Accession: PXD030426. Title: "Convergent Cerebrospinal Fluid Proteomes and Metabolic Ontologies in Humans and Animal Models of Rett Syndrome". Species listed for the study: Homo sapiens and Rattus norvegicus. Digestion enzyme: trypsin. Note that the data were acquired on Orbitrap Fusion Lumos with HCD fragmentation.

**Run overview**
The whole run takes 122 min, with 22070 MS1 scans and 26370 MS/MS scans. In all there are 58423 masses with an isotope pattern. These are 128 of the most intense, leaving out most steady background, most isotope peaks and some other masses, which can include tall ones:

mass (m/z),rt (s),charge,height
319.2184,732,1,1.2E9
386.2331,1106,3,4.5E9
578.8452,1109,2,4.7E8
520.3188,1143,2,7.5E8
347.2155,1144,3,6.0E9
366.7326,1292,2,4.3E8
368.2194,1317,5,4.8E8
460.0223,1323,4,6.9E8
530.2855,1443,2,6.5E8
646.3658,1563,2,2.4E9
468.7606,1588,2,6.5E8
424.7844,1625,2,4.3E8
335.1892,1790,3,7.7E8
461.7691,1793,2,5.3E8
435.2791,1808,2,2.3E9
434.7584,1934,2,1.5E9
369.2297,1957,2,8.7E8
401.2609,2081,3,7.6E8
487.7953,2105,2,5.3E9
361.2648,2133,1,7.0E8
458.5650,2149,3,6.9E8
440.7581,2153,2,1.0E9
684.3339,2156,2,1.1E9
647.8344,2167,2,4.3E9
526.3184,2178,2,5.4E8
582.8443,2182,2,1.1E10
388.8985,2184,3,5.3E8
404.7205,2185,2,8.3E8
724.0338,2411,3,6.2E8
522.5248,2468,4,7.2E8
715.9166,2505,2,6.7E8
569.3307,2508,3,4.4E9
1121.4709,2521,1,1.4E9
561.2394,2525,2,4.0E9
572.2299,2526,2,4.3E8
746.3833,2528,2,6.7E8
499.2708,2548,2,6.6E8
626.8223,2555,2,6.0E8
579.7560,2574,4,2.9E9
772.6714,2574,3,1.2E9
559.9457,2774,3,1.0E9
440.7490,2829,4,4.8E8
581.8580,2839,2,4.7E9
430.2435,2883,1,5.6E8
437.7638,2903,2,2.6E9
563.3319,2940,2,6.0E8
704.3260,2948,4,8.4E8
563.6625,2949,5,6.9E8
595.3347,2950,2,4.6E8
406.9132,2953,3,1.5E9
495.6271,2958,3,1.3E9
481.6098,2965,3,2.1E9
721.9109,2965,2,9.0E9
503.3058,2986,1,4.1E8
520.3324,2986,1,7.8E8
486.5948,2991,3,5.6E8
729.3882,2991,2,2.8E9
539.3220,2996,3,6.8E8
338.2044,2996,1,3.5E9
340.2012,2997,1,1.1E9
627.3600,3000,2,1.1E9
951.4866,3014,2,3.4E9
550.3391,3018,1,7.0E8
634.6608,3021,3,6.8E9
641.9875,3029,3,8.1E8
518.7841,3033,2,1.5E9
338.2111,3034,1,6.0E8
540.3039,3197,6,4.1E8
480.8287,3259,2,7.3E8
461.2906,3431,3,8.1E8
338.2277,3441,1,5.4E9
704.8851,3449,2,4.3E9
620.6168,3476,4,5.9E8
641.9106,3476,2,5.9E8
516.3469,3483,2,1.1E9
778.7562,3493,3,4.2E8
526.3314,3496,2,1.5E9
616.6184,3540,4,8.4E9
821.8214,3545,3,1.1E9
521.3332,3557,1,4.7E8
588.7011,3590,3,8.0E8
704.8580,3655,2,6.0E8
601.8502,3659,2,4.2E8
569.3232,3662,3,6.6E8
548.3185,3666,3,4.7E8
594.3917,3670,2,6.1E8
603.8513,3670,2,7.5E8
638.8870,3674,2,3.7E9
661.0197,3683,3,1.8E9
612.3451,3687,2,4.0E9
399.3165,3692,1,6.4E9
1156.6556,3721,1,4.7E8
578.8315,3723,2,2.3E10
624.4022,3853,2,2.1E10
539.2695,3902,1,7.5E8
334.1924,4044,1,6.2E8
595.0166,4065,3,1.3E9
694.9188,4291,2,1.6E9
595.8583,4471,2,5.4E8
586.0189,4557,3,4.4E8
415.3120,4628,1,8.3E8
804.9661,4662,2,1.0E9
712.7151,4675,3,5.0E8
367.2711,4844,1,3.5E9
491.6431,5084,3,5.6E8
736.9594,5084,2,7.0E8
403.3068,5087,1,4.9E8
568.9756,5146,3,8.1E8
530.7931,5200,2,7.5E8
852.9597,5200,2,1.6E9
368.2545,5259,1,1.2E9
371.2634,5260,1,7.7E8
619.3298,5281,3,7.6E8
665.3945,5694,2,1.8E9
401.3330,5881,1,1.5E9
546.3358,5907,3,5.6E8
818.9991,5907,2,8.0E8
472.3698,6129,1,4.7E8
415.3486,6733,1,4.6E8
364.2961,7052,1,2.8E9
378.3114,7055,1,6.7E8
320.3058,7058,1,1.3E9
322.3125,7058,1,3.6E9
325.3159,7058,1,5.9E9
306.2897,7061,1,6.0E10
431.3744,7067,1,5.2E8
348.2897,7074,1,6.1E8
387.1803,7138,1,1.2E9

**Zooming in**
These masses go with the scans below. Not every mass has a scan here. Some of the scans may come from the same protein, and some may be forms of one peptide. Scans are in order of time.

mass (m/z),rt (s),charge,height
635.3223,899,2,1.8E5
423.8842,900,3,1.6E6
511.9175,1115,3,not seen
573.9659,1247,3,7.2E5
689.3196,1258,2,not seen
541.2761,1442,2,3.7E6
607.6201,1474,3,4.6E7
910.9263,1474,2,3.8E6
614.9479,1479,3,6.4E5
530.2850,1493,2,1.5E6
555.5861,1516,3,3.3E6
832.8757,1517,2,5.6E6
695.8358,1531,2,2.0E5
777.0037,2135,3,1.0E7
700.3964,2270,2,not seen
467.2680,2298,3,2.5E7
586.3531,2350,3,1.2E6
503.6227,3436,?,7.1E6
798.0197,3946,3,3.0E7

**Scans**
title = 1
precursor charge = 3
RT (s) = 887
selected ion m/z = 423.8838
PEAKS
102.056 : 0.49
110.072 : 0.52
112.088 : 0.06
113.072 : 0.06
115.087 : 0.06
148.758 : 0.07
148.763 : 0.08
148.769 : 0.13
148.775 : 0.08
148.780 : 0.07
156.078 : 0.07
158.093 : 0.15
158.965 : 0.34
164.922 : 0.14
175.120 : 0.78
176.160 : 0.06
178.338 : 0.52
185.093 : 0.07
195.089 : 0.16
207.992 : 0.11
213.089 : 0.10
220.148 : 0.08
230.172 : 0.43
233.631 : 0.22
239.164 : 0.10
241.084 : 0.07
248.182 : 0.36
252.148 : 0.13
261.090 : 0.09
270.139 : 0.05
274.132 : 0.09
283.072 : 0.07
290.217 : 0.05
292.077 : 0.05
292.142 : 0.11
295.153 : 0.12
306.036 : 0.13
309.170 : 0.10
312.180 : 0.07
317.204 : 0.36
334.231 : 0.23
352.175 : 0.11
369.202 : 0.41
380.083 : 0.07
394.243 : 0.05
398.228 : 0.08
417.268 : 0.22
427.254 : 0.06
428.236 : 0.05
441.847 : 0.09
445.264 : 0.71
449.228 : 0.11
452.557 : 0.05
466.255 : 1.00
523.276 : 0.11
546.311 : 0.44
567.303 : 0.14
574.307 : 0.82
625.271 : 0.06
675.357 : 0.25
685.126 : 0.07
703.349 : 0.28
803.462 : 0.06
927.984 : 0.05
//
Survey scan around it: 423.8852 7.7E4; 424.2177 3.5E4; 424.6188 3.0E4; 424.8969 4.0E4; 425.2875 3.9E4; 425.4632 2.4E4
Fragment matches:
y1: 175.120
y2: 312.180
y3: 369.202
y4: 466.255
y4^2+: 233.631
y5: 567.303
b1: 317.204
b2: 445.264
b3: 574.307
b4: 703.349
y1-NH3: 158.093
y2-NH3: 295.153
y3-NH3: 352.175
y4-NH3: 449.228
b2-H2O: 427.254
b2-NH3: 428.236
a2: 417.268
a3: 546.311
a4: 675.357
GH internal: 195.089
PGH internal: 292.142
imm. E: 102.056
imm. H: 110.072
imm. R-NH3: 112.088
tag ion: 230.172
Peptide: [+229.1629]-SQEETPGHR [almost certain]
Source protein: Neurosecretory protein VGF (VGF, O15240, Homo sapiens)

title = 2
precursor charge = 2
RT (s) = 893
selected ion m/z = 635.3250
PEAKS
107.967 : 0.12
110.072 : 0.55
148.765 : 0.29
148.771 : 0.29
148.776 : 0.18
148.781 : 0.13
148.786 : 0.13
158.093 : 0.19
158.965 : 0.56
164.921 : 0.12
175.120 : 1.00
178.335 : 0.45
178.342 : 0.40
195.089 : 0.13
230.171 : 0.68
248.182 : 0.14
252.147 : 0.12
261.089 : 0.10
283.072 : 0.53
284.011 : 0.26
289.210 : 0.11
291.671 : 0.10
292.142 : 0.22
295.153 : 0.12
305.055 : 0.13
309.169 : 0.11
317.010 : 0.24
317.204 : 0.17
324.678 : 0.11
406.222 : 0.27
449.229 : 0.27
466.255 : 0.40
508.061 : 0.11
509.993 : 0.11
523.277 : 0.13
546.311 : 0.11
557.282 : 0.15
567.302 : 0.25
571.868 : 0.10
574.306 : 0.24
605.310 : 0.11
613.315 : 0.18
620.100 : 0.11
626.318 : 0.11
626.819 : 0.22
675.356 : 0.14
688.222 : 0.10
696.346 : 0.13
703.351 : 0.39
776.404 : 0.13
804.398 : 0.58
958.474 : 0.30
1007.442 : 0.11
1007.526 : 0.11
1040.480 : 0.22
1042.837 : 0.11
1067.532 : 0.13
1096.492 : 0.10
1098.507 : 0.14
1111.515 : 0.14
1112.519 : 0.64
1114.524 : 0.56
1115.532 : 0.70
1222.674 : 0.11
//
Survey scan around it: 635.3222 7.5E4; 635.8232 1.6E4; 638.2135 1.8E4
Same neutral mass as scan 1, in a different charge state and at about the same time. Recurring here: that scan's b1, b3, b4, y1, y4 and y5.
Fragment matches:
y1: 175.120
y4: 466.255
y5: 567.302
y6: 696.346
b1: 317.204
b3: 574.306
b4: 703.351
b5: 804.398
b7: 958.474
y1-NH3: 158.093
y2-NH3: 295.153
y4-NH3: 449.229
b3-NH3: 557.282
a1: 289.210
a3: 546.311
a4: 675.356
a5: 776.404
parent-H2O^2+: 626.318
parent-NH3^2+: 626.819
PGH internal: 292.142
imm. H: 110.072
tag ion: 230.171
Peptide: [+229.1629]-SQEETPGHR [almost certain]
Source protein: Neurosecretory protein VGF (VGF, O15240, Homo sapiens)

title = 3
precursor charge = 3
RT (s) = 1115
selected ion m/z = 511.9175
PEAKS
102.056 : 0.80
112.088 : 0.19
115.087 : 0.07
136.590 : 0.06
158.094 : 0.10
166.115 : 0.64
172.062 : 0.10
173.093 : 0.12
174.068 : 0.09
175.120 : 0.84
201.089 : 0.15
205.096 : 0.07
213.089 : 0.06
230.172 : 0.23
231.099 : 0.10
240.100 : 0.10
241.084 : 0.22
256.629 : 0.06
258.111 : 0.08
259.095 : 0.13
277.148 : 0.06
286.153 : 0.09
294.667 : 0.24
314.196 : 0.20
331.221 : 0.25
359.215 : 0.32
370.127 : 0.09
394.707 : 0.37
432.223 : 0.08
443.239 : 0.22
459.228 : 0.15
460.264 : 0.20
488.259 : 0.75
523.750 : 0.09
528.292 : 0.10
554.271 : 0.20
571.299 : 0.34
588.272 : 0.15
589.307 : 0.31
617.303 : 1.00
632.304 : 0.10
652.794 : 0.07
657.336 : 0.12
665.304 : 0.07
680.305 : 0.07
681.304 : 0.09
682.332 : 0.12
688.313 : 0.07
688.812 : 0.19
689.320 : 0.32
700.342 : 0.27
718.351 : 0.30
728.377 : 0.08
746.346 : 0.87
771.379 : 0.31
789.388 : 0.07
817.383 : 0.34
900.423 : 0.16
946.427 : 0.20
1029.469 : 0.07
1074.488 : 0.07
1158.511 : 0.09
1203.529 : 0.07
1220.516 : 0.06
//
Fragment matches:
y1: 175.120
y2: 331.221
y2^2+: 166.115
y3: 460.264
y4^2+: 294.667
y6^2+: 394.707
y7^2+: 459.228
y8^2+: 523.750
y9^2+: 588.272
b1: 359.215
b2: 488.259
b3: 617.303
b4: 746.346
b5: 817.383
b6: 946.427
b7: 1074.488
b8: 1203.529
y1-NH3: 158.094
y2-NH3: 314.196
y3-NH3: 443.239
y4-NH3: 571.299
y4-NH3^2+: 286.153
y5-NH3: 700.342
y6-NH3: 771.379
y7-NH3: 900.423
y8-NH3: 1029.469
y9-NH3: 1158.511
a3: 589.307
a4: 718.351
a5: 789.388
EA-CO internal: 173.093
EA internal: 201.089
EE-CO internal: 231.099
EQ-H2O internal: 240.100
EE-H2O internal: 241.084
EQ internal: 258.111
EE internal: 259.095
imm. E: 102.056
imm. R-NH3: 112.088
tag ion: 230.172
Peptide: [+229.1629]-EEEEAEQERR [almost certain]
Source protein: Neurosecretory protein VGF (VGF, O15240, Homo sapiens)

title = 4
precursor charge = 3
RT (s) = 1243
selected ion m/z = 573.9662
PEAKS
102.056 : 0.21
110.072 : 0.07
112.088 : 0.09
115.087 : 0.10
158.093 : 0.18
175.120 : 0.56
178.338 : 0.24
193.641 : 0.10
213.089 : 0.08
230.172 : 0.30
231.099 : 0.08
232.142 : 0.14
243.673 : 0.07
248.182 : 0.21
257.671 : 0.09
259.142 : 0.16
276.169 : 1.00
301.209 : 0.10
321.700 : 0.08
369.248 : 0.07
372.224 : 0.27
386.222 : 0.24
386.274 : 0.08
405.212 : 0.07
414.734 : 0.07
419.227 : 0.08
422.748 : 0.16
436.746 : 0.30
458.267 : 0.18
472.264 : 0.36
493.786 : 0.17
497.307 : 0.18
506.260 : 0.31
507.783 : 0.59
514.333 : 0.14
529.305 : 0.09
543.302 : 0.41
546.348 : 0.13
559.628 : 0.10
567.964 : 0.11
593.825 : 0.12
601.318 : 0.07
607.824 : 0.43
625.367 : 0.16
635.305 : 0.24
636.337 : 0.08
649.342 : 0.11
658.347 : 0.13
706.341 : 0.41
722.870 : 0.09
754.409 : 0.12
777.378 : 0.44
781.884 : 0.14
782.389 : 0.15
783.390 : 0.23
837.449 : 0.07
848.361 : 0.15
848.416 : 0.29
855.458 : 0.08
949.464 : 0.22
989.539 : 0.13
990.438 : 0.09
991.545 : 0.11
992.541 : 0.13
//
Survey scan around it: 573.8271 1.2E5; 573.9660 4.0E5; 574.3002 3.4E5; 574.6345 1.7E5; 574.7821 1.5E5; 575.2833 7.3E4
Fragment matches:
y1: 175.120
y2: 276.169
y3: 405.212
y4: 506.260
y5: 635.305
y6: 706.341
y7: 777.378
y8: 848.416
y9: 949.464
b1: 386.274
b1^2+: 193.641
b2: 514.333
b2^2+: 257.671
b3^2+: 321.700
b4^2+: 386.222
b5^2+: 436.746
b6^2+: 472.264
b7^2+: 507.783
b8^2+: 543.302
b9^2+: 607.824
b10^2+: 658.347
b11^2+: 722.870
y1-NH3: 158.093
y2-NH3: 259.142
b2-NH3: 497.307
b3-NH3: 625.367
b4-NH3: 754.409
b5-NH3: 855.458
b10-H2O^2+: 649.342
parent-H2O^3+: 567.964
ET-H2O internal: 213.089
ET internal: 231.099
imm. E: 102.056
imm. R-NH3: 112.088
tag ion: 230.172
Peptide: [+229.1629]-RQQETAAAETETR [almost certain]
Source protein: Neurosecretory protein VGF (VGF, O15240, Homo sapiens)

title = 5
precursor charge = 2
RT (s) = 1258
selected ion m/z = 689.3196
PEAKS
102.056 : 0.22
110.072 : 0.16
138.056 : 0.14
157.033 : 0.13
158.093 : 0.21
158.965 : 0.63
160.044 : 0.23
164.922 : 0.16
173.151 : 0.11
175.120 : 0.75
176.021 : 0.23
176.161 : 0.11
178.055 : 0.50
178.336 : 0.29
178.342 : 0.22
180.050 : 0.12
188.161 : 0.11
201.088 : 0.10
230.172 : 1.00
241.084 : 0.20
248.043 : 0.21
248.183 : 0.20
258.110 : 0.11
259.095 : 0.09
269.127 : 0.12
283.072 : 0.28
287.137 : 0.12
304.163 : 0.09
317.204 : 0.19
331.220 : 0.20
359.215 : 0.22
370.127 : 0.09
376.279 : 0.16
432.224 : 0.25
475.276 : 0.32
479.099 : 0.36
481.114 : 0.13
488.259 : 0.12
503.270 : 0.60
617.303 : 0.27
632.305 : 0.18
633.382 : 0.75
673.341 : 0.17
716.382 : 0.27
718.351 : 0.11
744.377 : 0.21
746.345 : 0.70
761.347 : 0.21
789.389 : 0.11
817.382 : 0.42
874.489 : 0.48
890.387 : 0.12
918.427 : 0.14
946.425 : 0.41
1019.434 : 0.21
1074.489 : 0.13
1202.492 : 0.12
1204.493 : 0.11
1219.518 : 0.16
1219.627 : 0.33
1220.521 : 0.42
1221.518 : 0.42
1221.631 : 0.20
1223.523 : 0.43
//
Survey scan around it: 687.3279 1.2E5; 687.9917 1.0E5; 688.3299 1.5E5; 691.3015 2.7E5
Against scan 3, this peptide measures about 156.11 Da lighter. The peaks in common include scan 3's b1, b2, b3, b4, b5, b6, b7 and y1. Moved by the same mass: scan 3's y3 to 304.163 (y2 here).
Fragment matches:
y1: 175.120
y2: 304.163
y3: 432.224
y5: 632.305
y6: 761.347
y7: 890.387
y8: 1019.434
b1: 359.215
b2: 488.259
b3: 617.303
b4: 746.345
b5: 817.382
b6: 946.425
b7: 1074.489
y1-NH3: 158.093
y2-NH3: 287.137
a1: 331.220
a4: 718.351
a5: 789.389
a6: 918.427
imm. E: 102.056
tag ion: 230.172
Peptide: [+229.1629]-EEEEAEQER [almost certain]
Source protein: Neurosecretory protein VGF (VGF, O15240, Homo sapiens)

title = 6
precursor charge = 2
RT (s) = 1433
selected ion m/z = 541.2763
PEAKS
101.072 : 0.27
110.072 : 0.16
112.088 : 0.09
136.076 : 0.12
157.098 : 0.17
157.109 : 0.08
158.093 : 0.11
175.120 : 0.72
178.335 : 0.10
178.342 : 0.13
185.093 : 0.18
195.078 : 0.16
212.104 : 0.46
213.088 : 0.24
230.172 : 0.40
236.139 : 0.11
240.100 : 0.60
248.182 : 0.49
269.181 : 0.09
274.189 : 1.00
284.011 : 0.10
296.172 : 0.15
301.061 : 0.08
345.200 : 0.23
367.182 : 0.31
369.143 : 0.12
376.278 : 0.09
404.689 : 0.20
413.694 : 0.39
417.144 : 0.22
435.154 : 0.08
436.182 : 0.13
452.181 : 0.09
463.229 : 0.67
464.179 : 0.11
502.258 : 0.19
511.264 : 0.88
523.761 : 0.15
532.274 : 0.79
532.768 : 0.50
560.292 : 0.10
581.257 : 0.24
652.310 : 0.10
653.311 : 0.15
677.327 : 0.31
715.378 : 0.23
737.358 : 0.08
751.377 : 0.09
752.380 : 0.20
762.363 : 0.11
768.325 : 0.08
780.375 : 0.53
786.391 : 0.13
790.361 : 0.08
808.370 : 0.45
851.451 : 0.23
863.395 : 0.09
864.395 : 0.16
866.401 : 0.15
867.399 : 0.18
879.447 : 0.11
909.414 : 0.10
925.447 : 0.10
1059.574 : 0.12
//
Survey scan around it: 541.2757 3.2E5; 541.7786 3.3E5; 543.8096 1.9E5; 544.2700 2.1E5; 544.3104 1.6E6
Fragment matches:
y1: 175.120
y2: 274.189
y7: 737.358
b1: 345.200
b4: 560.292
b6: 808.370
y1-H2O: 157.109
y1-NH3: 158.093
b6-H2O: 790.361
a6: 780.375
parent-H2O^2+: 532.274
parent-NH3^2+: 532.768
imm. R-NH3: 112.088
tag ion: 230.172
Peptide: [+229.1629]-DGSAPEVR and a sodium ion in place of a proton (+21.982 Da), position not fixed by the fragments [highly likely]
Source protein: Neurosecretory protein VGF (VGF, O15240, Homo sapiens)

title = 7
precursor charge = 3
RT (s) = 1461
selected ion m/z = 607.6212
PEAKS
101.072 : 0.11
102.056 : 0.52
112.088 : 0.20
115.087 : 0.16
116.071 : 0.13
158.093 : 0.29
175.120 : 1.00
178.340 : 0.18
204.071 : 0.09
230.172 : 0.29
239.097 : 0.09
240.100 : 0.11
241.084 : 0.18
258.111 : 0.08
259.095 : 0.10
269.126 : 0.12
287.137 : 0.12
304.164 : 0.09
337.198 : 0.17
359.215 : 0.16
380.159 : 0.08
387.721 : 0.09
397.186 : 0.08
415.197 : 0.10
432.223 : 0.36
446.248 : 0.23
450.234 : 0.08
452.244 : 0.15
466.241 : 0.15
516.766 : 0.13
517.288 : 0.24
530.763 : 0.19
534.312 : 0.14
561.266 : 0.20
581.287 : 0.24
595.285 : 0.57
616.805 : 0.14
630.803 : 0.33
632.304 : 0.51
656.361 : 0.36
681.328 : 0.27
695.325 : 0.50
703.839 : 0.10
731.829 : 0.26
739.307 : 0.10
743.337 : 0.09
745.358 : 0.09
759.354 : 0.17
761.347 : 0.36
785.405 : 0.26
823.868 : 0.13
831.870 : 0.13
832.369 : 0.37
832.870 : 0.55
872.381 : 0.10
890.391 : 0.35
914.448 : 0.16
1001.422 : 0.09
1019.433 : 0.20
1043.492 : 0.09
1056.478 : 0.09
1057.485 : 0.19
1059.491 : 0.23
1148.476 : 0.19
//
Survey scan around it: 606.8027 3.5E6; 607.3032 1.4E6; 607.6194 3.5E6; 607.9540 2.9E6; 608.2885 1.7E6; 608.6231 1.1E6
Compared with scan 5, the neutral mass is about 443.22 Da heavier. The peaks in common include that scan's b1, y1, y2, y3, y5, y6, y7 and y8.
Fragment matches:
y1: 175.120
y2: 304.164
y3: 432.223
y4: 561.266
y5: 632.304
y6: 761.347
y7: 890.391
y8: 1019.433
y9: 1148.476
y12^2+: 731.829
b1: 359.215
b2: 446.248
b3: 517.288
b4^2+: 337.198
b6^2+: 466.241
b7^2+: 530.763
b8^2+: 595.285
b9^2+: 630.803
b10^2+: 695.325
b11^2+: 759.354
y1-NH3: 158.093
y2-NH3: 287.137
y3-NH3: 415.197
y6-H2O: 743.337
y7-H2O: 872.381
y8-H2O: 1001.422
b4-NH3: 656.361
b5-NH3: 785.405
b6-NH3: 914.448
b7-NH3: 1043.492
EQ-H2O internal: 240.100
EE-H2O internal: 241.084
EQ internal: 258.111
EE internal: 259.095
imm. Q: 101.072
imm. E: 102.056
imm. R-NH3: 112.088
tag ion: 230.172
Peptide: [+229.1629]-ESAREEEEAEQER [almost certain]
Source protein: Neurosecretory protein VGF (VGF, O15240, Homo sapiens)

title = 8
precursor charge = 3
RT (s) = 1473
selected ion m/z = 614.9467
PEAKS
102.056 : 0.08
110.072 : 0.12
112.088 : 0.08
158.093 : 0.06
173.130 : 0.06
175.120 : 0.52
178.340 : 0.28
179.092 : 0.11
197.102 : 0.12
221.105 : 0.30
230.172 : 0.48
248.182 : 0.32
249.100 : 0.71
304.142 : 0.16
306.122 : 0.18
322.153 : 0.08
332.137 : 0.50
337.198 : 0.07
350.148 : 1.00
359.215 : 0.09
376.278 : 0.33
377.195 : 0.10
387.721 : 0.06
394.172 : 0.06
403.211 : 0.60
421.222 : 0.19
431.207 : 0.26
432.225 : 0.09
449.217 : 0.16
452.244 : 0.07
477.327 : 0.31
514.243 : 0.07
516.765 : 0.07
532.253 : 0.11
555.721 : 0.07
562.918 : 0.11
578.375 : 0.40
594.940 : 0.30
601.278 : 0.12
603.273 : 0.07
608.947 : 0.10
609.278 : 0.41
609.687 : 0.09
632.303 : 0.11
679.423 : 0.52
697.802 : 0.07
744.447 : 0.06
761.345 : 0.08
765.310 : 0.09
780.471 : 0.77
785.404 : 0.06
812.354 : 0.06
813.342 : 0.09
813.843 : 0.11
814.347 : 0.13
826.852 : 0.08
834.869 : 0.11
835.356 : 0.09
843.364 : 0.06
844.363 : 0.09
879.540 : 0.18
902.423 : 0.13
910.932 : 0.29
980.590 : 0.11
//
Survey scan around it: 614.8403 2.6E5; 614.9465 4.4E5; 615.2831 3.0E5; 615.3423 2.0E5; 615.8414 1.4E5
Fragment matches:
y1: 175.120
y3: 432.225
y5: 632.303
y6: 761.345
b1: 359.215
b4^2+: 337.198
b12^2+: 834.869
y1-NH3: 158.093
b5-NH3: 785.404
b10-NH3^2+: 697.802
parent-H2O^3+: 608.947
parent-NH3^3+: 609.278
imm. E: 102.056
imm. R-NH3: 112.088
tag ion: 230.172
Peptide: [+229.1629]-ESAREEEEAEQER with a sodium ion in place of a proton (+21.982 Da) (unlocalised) [about even]
Source protein: Neurosecretory protein VGF (VGF, O15240, Homo sapiens), if the peptide is right

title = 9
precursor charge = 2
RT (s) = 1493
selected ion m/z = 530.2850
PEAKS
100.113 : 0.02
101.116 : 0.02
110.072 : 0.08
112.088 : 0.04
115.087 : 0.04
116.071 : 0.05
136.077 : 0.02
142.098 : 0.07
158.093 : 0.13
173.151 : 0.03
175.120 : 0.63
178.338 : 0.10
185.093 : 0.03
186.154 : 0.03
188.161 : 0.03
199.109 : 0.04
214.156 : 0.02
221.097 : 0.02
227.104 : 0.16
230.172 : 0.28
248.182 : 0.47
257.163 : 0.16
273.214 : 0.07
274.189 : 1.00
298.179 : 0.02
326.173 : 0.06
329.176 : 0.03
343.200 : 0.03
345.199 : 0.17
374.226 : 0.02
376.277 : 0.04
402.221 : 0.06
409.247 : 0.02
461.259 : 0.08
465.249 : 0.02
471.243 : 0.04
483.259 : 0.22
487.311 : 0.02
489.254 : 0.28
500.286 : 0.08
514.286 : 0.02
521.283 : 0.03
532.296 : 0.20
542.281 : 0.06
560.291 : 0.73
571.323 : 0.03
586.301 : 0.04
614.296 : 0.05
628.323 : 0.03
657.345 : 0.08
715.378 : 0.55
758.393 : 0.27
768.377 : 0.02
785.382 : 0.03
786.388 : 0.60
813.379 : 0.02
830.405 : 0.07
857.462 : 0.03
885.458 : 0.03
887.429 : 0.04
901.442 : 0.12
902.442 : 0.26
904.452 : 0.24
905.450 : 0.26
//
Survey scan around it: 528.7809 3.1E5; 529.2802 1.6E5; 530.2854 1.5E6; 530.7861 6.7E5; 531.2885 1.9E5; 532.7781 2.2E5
Against scan 6, this peptide measures about 21.98 Da lighter. The peaks in common include scan 6's b1, b4, y1 and y2. Shifted by that mass: that scan's b6 to 786.388, y7 to 715.378.
Fragment matches:
y1: 175.120
y2: 274.189
y4: 500.286
y5: 571.323
y7: 715.378
b1: 345.199
b2: 402.221
b3: 489.254
b4: 560.291
b5: 657.345
b6: 786.388
b7: 885.458
y1-NH3: 158.093
y2-NH3: 257.163
y4-NH3: 483.259
b3-H2O: 471.243
b4-H2O: 542.281
b6-H2O: 768.377
a2: 374.226
a3: 461.259
a4: 532.296
a6: 758.393
a7: 857.462
parent-H2O^2+: 521.283
PE-CO internal: 199.109
PE internal: 227.104
PEV internal: 326.173
imm. R-NH3: 112.088
tag ion: 230.172
Peptide: [+229.1629]-DGSAPEVR [almost certain]
Source protein: Neurosecretory protein VGF (VGF, O15240, Homo sapiens)

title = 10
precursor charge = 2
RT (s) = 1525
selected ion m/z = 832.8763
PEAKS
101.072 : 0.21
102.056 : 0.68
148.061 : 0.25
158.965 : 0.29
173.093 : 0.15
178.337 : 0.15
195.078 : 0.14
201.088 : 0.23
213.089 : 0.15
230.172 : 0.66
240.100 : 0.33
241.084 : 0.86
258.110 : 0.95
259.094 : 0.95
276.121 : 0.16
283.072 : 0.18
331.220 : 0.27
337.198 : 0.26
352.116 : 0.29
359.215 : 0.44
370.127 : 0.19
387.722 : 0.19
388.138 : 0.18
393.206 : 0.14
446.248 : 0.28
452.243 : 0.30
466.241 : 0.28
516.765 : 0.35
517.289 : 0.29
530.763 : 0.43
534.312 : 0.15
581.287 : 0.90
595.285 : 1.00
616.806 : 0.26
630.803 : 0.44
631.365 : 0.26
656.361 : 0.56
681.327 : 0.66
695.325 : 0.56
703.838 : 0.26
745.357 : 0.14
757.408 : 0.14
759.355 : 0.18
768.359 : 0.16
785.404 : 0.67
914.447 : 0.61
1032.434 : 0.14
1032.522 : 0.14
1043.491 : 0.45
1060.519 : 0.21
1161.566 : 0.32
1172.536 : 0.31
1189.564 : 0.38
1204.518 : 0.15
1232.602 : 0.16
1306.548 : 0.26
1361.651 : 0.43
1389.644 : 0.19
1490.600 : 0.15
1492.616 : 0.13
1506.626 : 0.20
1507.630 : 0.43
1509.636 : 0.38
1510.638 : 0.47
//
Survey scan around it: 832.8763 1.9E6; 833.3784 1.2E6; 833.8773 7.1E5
Compared with scan 7, this peptide measures about 156.10 Da lighter. Shared peaks include that scan's b2, b3, b6^2+, b7^2+, b8^2+, b9^2+, b10^2+ and b11^2+. Shifted by that mass: that scan's y2 to 148.061 (y1 here), y3 to 276.121 (y2 here).
Fragment matches:
y1: 148.061
y2: 276.121
y11: 1306.548
b1: 359.215
b2: 446.248
b3: 517.289
b6^2+: 466.241
b7: 1060.519
b7^2+: 530.763
b8: 1189.564
b8^2+: 595.285
b9^2+: 630.803
b10: 1389.644
b10^2+: 695.325
b11^2+: 759.355
y2-H2O: 258.110
y2-NH3: 259.094
y3-NH3: 388.138
b4-NH3: 656.361
b5-NH3: 785.404
b6-NH3: 914.447
b7-NH3: 1043.491
b8-NH3: 1172.536
a1: 331.220
a7: 1032.522
a8: 1161.566
a10: 1361.651
EA-CO internal: 173.093
EA internal: 201.088
imm. Q: 101.072
imm. E: 102.056
tag ion: 230.172
Peptide: [+229.1629]-ESAREEEEAEQE [almost certain]
Source protein: Neurosecretory protein VGF (VGF, O15240, Homo sapiens)

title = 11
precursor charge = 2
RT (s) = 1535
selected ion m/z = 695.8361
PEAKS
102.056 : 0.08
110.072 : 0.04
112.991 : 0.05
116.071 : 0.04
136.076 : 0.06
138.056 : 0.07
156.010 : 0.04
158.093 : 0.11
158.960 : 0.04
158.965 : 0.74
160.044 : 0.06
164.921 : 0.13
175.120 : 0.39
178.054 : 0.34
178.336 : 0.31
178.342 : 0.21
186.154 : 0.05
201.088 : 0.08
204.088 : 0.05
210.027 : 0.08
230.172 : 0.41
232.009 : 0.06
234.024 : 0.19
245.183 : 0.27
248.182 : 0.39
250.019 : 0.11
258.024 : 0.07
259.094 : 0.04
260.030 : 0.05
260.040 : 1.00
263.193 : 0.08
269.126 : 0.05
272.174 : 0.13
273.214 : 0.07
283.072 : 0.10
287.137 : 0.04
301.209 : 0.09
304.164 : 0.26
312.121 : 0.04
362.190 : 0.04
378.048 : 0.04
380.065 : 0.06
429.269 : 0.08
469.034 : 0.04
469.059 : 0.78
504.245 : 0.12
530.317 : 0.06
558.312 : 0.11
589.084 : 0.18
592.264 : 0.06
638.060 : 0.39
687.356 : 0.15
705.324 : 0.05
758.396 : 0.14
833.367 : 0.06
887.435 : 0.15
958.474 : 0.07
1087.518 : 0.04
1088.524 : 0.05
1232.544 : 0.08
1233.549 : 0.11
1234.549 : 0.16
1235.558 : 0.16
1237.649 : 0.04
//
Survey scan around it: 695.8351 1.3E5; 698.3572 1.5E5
Fragment matches:
y1: 175.120
y2: 304.164
y4: 504.245
y7: 833.367
b1: 301.209
b2: 429.269
b3: 558.312
b4: 687.356
b5: 758.396
b6: 887.435
b7: 958.474
b8: 1087.518
y1-NH3: 158.093
y2-NH3: 287.137
a1: 273.214
a3: 530.317
imm. E: 102.056
tag ion: 230.172
b8 M+1: 1088.524
Peptide: [+229.1629]-AQEEAEAEER [almost certain]
Source protein: Neurosecretory protein VGF (VGF, O15240, Homo sapiens)

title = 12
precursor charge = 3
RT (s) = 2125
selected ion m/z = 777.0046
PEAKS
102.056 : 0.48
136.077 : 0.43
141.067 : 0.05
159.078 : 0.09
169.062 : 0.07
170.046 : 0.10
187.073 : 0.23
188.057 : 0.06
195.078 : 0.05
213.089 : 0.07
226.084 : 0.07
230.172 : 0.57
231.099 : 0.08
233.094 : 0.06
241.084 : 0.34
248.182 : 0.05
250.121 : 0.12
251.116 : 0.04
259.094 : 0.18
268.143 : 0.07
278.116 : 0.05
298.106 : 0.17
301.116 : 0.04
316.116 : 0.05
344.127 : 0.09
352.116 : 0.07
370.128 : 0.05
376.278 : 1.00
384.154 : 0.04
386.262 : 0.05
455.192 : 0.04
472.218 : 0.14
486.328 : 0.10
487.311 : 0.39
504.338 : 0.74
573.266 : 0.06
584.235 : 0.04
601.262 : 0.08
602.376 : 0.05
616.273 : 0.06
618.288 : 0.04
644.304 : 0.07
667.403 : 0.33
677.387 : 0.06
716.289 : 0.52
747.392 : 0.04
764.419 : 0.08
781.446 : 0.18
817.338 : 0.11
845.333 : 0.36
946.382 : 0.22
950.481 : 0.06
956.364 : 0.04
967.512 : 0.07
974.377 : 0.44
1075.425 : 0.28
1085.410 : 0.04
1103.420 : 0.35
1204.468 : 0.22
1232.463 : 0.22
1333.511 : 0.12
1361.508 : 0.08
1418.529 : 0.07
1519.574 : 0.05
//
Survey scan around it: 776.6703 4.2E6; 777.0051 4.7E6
Fragment matches: nothing assigned
Peptide: unidentified

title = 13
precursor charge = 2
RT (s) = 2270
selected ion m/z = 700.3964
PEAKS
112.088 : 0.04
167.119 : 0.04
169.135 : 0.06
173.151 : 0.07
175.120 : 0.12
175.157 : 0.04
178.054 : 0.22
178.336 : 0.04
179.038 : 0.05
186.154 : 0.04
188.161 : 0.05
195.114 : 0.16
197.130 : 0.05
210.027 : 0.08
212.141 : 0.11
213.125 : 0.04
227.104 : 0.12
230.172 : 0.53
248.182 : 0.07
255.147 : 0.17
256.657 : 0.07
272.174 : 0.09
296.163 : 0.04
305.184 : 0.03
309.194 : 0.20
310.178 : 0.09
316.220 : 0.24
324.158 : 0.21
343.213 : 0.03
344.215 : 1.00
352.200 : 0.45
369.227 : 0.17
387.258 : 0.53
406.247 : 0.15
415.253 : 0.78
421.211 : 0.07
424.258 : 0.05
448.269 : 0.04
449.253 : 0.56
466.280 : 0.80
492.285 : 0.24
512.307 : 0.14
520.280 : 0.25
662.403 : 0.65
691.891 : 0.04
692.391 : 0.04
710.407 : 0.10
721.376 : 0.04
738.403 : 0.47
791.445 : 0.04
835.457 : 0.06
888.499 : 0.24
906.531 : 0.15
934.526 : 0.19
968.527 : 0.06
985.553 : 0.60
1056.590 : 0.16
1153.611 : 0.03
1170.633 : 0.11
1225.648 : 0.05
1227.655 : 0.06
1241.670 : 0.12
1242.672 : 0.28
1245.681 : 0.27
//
Fragment matches:
y1: 175.120
y2: 272.174
y3: 369.227
y4: 466.280
y6: 662.403
y7: 791.445
y8: 888.499
y9: 985.553
y10: 1056.590
b1: 344.215
b2: 415.253
b3: 512.307
b5: 738.403
b6: 835.457
b7: 934.526
y2-NH3: 255.147
y3-NH3: 352.200
y4-H2O: 448.269
y4-NH3: 449.253
y9-NH3: 968.527
b5-NH3: 721.376
a1: 316.220
a2: 387.258
a5: 710.407
a7: 906.531
parent-NH3^2+: 691.891
PP-CO internal: 167.119
PV-CO internal: 169.135
PP internal: 195.114
PV internal: 197.130
PE internal: 227.104
PPE internal: 324.158
PPEP internal: 421.211
PPEPV internal: 520.280
imm. R-NH3: 112.088
tag ion: 230.172
parent-NH3^2+ M+1: 692.391
Peptide: [+229.1629]-NAPPEPVPPPR [almost certain]
Source protein: Neurosecretory protein VGF (VGF, O15240, Homo sapiens)

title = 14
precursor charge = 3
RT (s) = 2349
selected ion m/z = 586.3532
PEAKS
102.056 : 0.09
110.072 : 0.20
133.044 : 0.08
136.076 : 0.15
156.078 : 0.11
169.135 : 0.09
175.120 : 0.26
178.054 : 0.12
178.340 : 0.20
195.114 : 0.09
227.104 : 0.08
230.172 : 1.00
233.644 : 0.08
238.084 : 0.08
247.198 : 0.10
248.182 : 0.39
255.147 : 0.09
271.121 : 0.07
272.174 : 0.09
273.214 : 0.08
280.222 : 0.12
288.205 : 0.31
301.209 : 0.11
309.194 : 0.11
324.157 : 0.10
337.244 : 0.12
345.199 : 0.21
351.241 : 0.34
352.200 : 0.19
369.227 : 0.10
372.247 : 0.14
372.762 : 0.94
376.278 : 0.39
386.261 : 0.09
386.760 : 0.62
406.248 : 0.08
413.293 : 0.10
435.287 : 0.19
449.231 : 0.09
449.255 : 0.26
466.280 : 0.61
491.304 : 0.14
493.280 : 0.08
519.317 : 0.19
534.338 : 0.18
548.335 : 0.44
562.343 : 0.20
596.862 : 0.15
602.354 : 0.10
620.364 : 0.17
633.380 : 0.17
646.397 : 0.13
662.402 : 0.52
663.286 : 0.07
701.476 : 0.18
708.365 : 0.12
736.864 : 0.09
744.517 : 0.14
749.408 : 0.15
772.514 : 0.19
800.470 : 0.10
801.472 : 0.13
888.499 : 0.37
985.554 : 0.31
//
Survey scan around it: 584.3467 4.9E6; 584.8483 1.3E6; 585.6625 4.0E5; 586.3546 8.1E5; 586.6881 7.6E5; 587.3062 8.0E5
Relative to scan 13, the neutral mass is about 357.26 Da heavier. Recurring here: that scan's y1, y2, y3, y4, y6, y8 and y9. Shifted by that mass: scan 13's b1 to 701.476 (b2 here), b2 to 772.514 (b3 here).
Fragment matches:
y1: 175.120
y2: 272.174
y3: 369.227
y4: 466.280
y4^2+: 233.644
y6: 662.402
y8: 888.499
y9: 985.554
y9^2+: 493.280
b2: 701.476
b2^2+: 351.241
b3: 772.514
b3^2+: 386.760
b4^2+: 435.287
b6^2+: 548.335
b7^2+: 596.862
b8^2+: 646.397
y2-NH3: 255.147
y3-NH3: 352.200
y4-NH3: 449.255
a3: 744.517
PP internal: 195.114
PE internal: 227.104
PPE internal: 324.157
imm. E: 102.056
tag ion: 230.172
Peptide: [+229.1629]-K[+229.1629]NAPPEPVPPPR [almost certain]
Source protein: Neurosecretory protein VGF (VGF, O15240, Homo sapiens)

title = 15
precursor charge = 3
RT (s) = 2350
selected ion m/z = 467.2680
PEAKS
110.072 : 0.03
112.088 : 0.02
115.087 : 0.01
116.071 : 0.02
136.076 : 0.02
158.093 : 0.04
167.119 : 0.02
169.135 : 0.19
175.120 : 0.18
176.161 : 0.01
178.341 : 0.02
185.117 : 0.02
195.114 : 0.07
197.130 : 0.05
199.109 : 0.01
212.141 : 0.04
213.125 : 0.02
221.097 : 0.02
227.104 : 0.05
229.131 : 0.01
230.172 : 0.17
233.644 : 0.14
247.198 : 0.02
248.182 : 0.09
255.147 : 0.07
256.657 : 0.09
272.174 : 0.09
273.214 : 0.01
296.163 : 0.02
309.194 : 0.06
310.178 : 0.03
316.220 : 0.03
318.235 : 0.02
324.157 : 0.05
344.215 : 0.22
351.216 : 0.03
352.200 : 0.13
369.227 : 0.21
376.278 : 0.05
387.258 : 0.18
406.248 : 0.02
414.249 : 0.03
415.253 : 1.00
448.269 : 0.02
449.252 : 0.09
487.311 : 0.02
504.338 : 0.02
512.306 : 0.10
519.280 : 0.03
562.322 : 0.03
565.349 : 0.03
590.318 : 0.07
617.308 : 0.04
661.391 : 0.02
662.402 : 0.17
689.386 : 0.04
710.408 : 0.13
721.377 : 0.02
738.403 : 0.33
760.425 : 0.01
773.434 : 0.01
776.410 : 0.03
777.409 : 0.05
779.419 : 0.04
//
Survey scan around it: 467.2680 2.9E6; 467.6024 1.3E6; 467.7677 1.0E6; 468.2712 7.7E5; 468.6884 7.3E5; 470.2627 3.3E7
Same neutral mass as scan 13, at another charge. Recurring here: scan 13's b1, b2, b3, b5, y1, y2, y3 and y6.
Fragment matches:
y1: 175.120
y2: 272.174
y3: 369.227
y3^2+: 185.117
y4^2+: 233.644
y5: 565.349
y6: 662.402
b1: 344.215
b2: 415.253
b3: 512.306
b5: 738.403
y1-NH3: 158.093
y2-NH3: 255.147
y3-H2O: 351.216
y3-NH3: 352.200
y4-H2O: 448.269
y4-NH3: 449.252
y7-H2O: 773.434
b5-NH3: 721.377
a1: 316.220
a2: 387.258
a5: 710.408
PP-CO internal: 167.119
PV-CO internal: 169.135
PP internal: 195.114
PV internal: 197.130
PE-CO internal: 199.109
PE internal: 227.104
PPE internal: 324.157
imm. R-NH3: 112.088
tag ion: 230.172
Peptide: [+229.1629]-NAPPEPVPPPR [almost certain]
Source protein: Neurosecretory protein VGF (VGF, O15240, Homo sapiens)

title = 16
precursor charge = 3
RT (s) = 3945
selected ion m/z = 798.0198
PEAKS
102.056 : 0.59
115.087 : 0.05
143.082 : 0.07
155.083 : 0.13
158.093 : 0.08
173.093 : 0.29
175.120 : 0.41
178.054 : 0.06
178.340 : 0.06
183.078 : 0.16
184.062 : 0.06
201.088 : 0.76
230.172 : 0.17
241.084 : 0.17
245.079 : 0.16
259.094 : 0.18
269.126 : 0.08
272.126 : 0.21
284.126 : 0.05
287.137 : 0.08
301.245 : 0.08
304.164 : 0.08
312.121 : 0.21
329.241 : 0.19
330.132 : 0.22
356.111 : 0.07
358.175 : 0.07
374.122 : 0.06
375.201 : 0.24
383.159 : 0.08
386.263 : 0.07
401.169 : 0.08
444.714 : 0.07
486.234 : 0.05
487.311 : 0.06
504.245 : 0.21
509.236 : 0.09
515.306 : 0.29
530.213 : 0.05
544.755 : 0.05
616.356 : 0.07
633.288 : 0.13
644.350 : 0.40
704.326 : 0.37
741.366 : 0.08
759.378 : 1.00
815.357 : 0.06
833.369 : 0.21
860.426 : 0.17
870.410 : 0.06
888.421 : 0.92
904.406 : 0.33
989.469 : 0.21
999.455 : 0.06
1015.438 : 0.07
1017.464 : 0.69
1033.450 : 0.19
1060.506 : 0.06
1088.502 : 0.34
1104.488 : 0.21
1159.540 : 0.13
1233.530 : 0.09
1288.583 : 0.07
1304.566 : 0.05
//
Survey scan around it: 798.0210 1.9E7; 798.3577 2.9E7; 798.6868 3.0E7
Fragment matches:
y1: 175.120
y2: 304.164
y3: 375.201
y4: 504.245
y5: 633.288
y6: 704.326
y7: 833.369
y8: 904.406
y9: 1033.450
y10: 1104.488
y11: 1233.530
y12: 1304.566
b1: 329.241
b2: 386.263
b3: 515.306
b4: 644.350
b5: 759.378
b6: 888.421
b7: 1017.464
b8: 1088.502
b9: 1159.540
b10: 1288.583
y1-NH3: 158.093
y2-NH3: 287.137
y3-NH3: 358.175
y4-H2O: 486.234
y7-H2O: 815.357
y9-H2O: 1015.438
b5-H2O: 741.366
b6-H2O: 870.410
b7-H2O: 999.455
a1: 301.245
a3: 487.311
a4: 616.356
a6: 860.426
a7: 989.469
a8: 1060.506
AA-CO internal: 115.087
AA internal: 143.082
EA-CO internal: 173.093
EA-H2O internal: 183.078
EA internal: 201.088
EE-H2O internal: 241.084
ED internal: 245.079
EE internal: 259.094
EAA internal: 272.126
EEA-H2O internal: 312.121
EEA internal: 330.132
EED-H2O internal: 356.111
EED internal: 374.122
EEAA internal: 401.169
imm. E: 102.056
tag ion: 230.172
Peptide: [+229.1629]-VGEEDEEAAEAEAEAEEAER [almost certain]
Source protein: Neurosecretory protein VGF (VGF, O15240, Homo sapiens)

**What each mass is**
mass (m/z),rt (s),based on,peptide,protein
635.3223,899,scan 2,[+229.1629]-SQEETPGHR,VGF
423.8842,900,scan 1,[+229.1629]-SQEETPGHR,VGF
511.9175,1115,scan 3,[+229.1629]-EEEEAEQERR,VGF
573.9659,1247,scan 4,[+229.1629]-RQQETAAAETETR,VGF
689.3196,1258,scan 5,[+229.1629]-EEEEAEQER,VGF
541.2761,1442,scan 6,[+229.1629]-DGSAPEVR with a sodium ion in place of a proton (+21.982 Da) (unlocalised),VGF
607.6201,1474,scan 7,[+229.1629]-ESAREEEEAEQER,VGF
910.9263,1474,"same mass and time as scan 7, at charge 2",[+229.1629]-ESAREEEEAEQER,VGF
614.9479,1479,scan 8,[+229.1629]-ESAREEEEAEQER with a sodium ion in place of a proton (+21.982 Da); the site is not settled (only a guess),"VGF, if the peptide is right"
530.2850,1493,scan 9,[+229.1629]-DGSAPEVR,VGF
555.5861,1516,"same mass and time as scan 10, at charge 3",[+229.1629]-ESAREEEEAEQE,VGF
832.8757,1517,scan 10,[+229.1629]-ESAREEEEAEQE,VGF
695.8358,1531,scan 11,[+229.1629]-AQEEAEAEER,VGF
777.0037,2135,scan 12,not assigned,-
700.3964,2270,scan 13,[+229.1629]-NAPPEPVPPPR,VGF
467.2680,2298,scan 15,[+229.1629]-NAPPEPVPPPR,VGF
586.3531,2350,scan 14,[+229.1629]-K[+229.1629]NAPPEPVPPPR,VGF
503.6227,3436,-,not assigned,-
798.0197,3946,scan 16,[+229.1629]-VGEEDEEAAEAEAEAEEAER,VGF

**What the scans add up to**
- Scans 1, 2, 3, 4, 5, 6, 7, 9, 10, 11, 13, 14, 15 and 16: 11 peptides of Neurosecretory protein VGF (VGF, O15240, Homo sapiens). These scans cover residues 53-60, 176-188, 359-372, 378-397, 420-428, 484-495 and 586-595 of its 615 residues. Scan 8 may belong here too.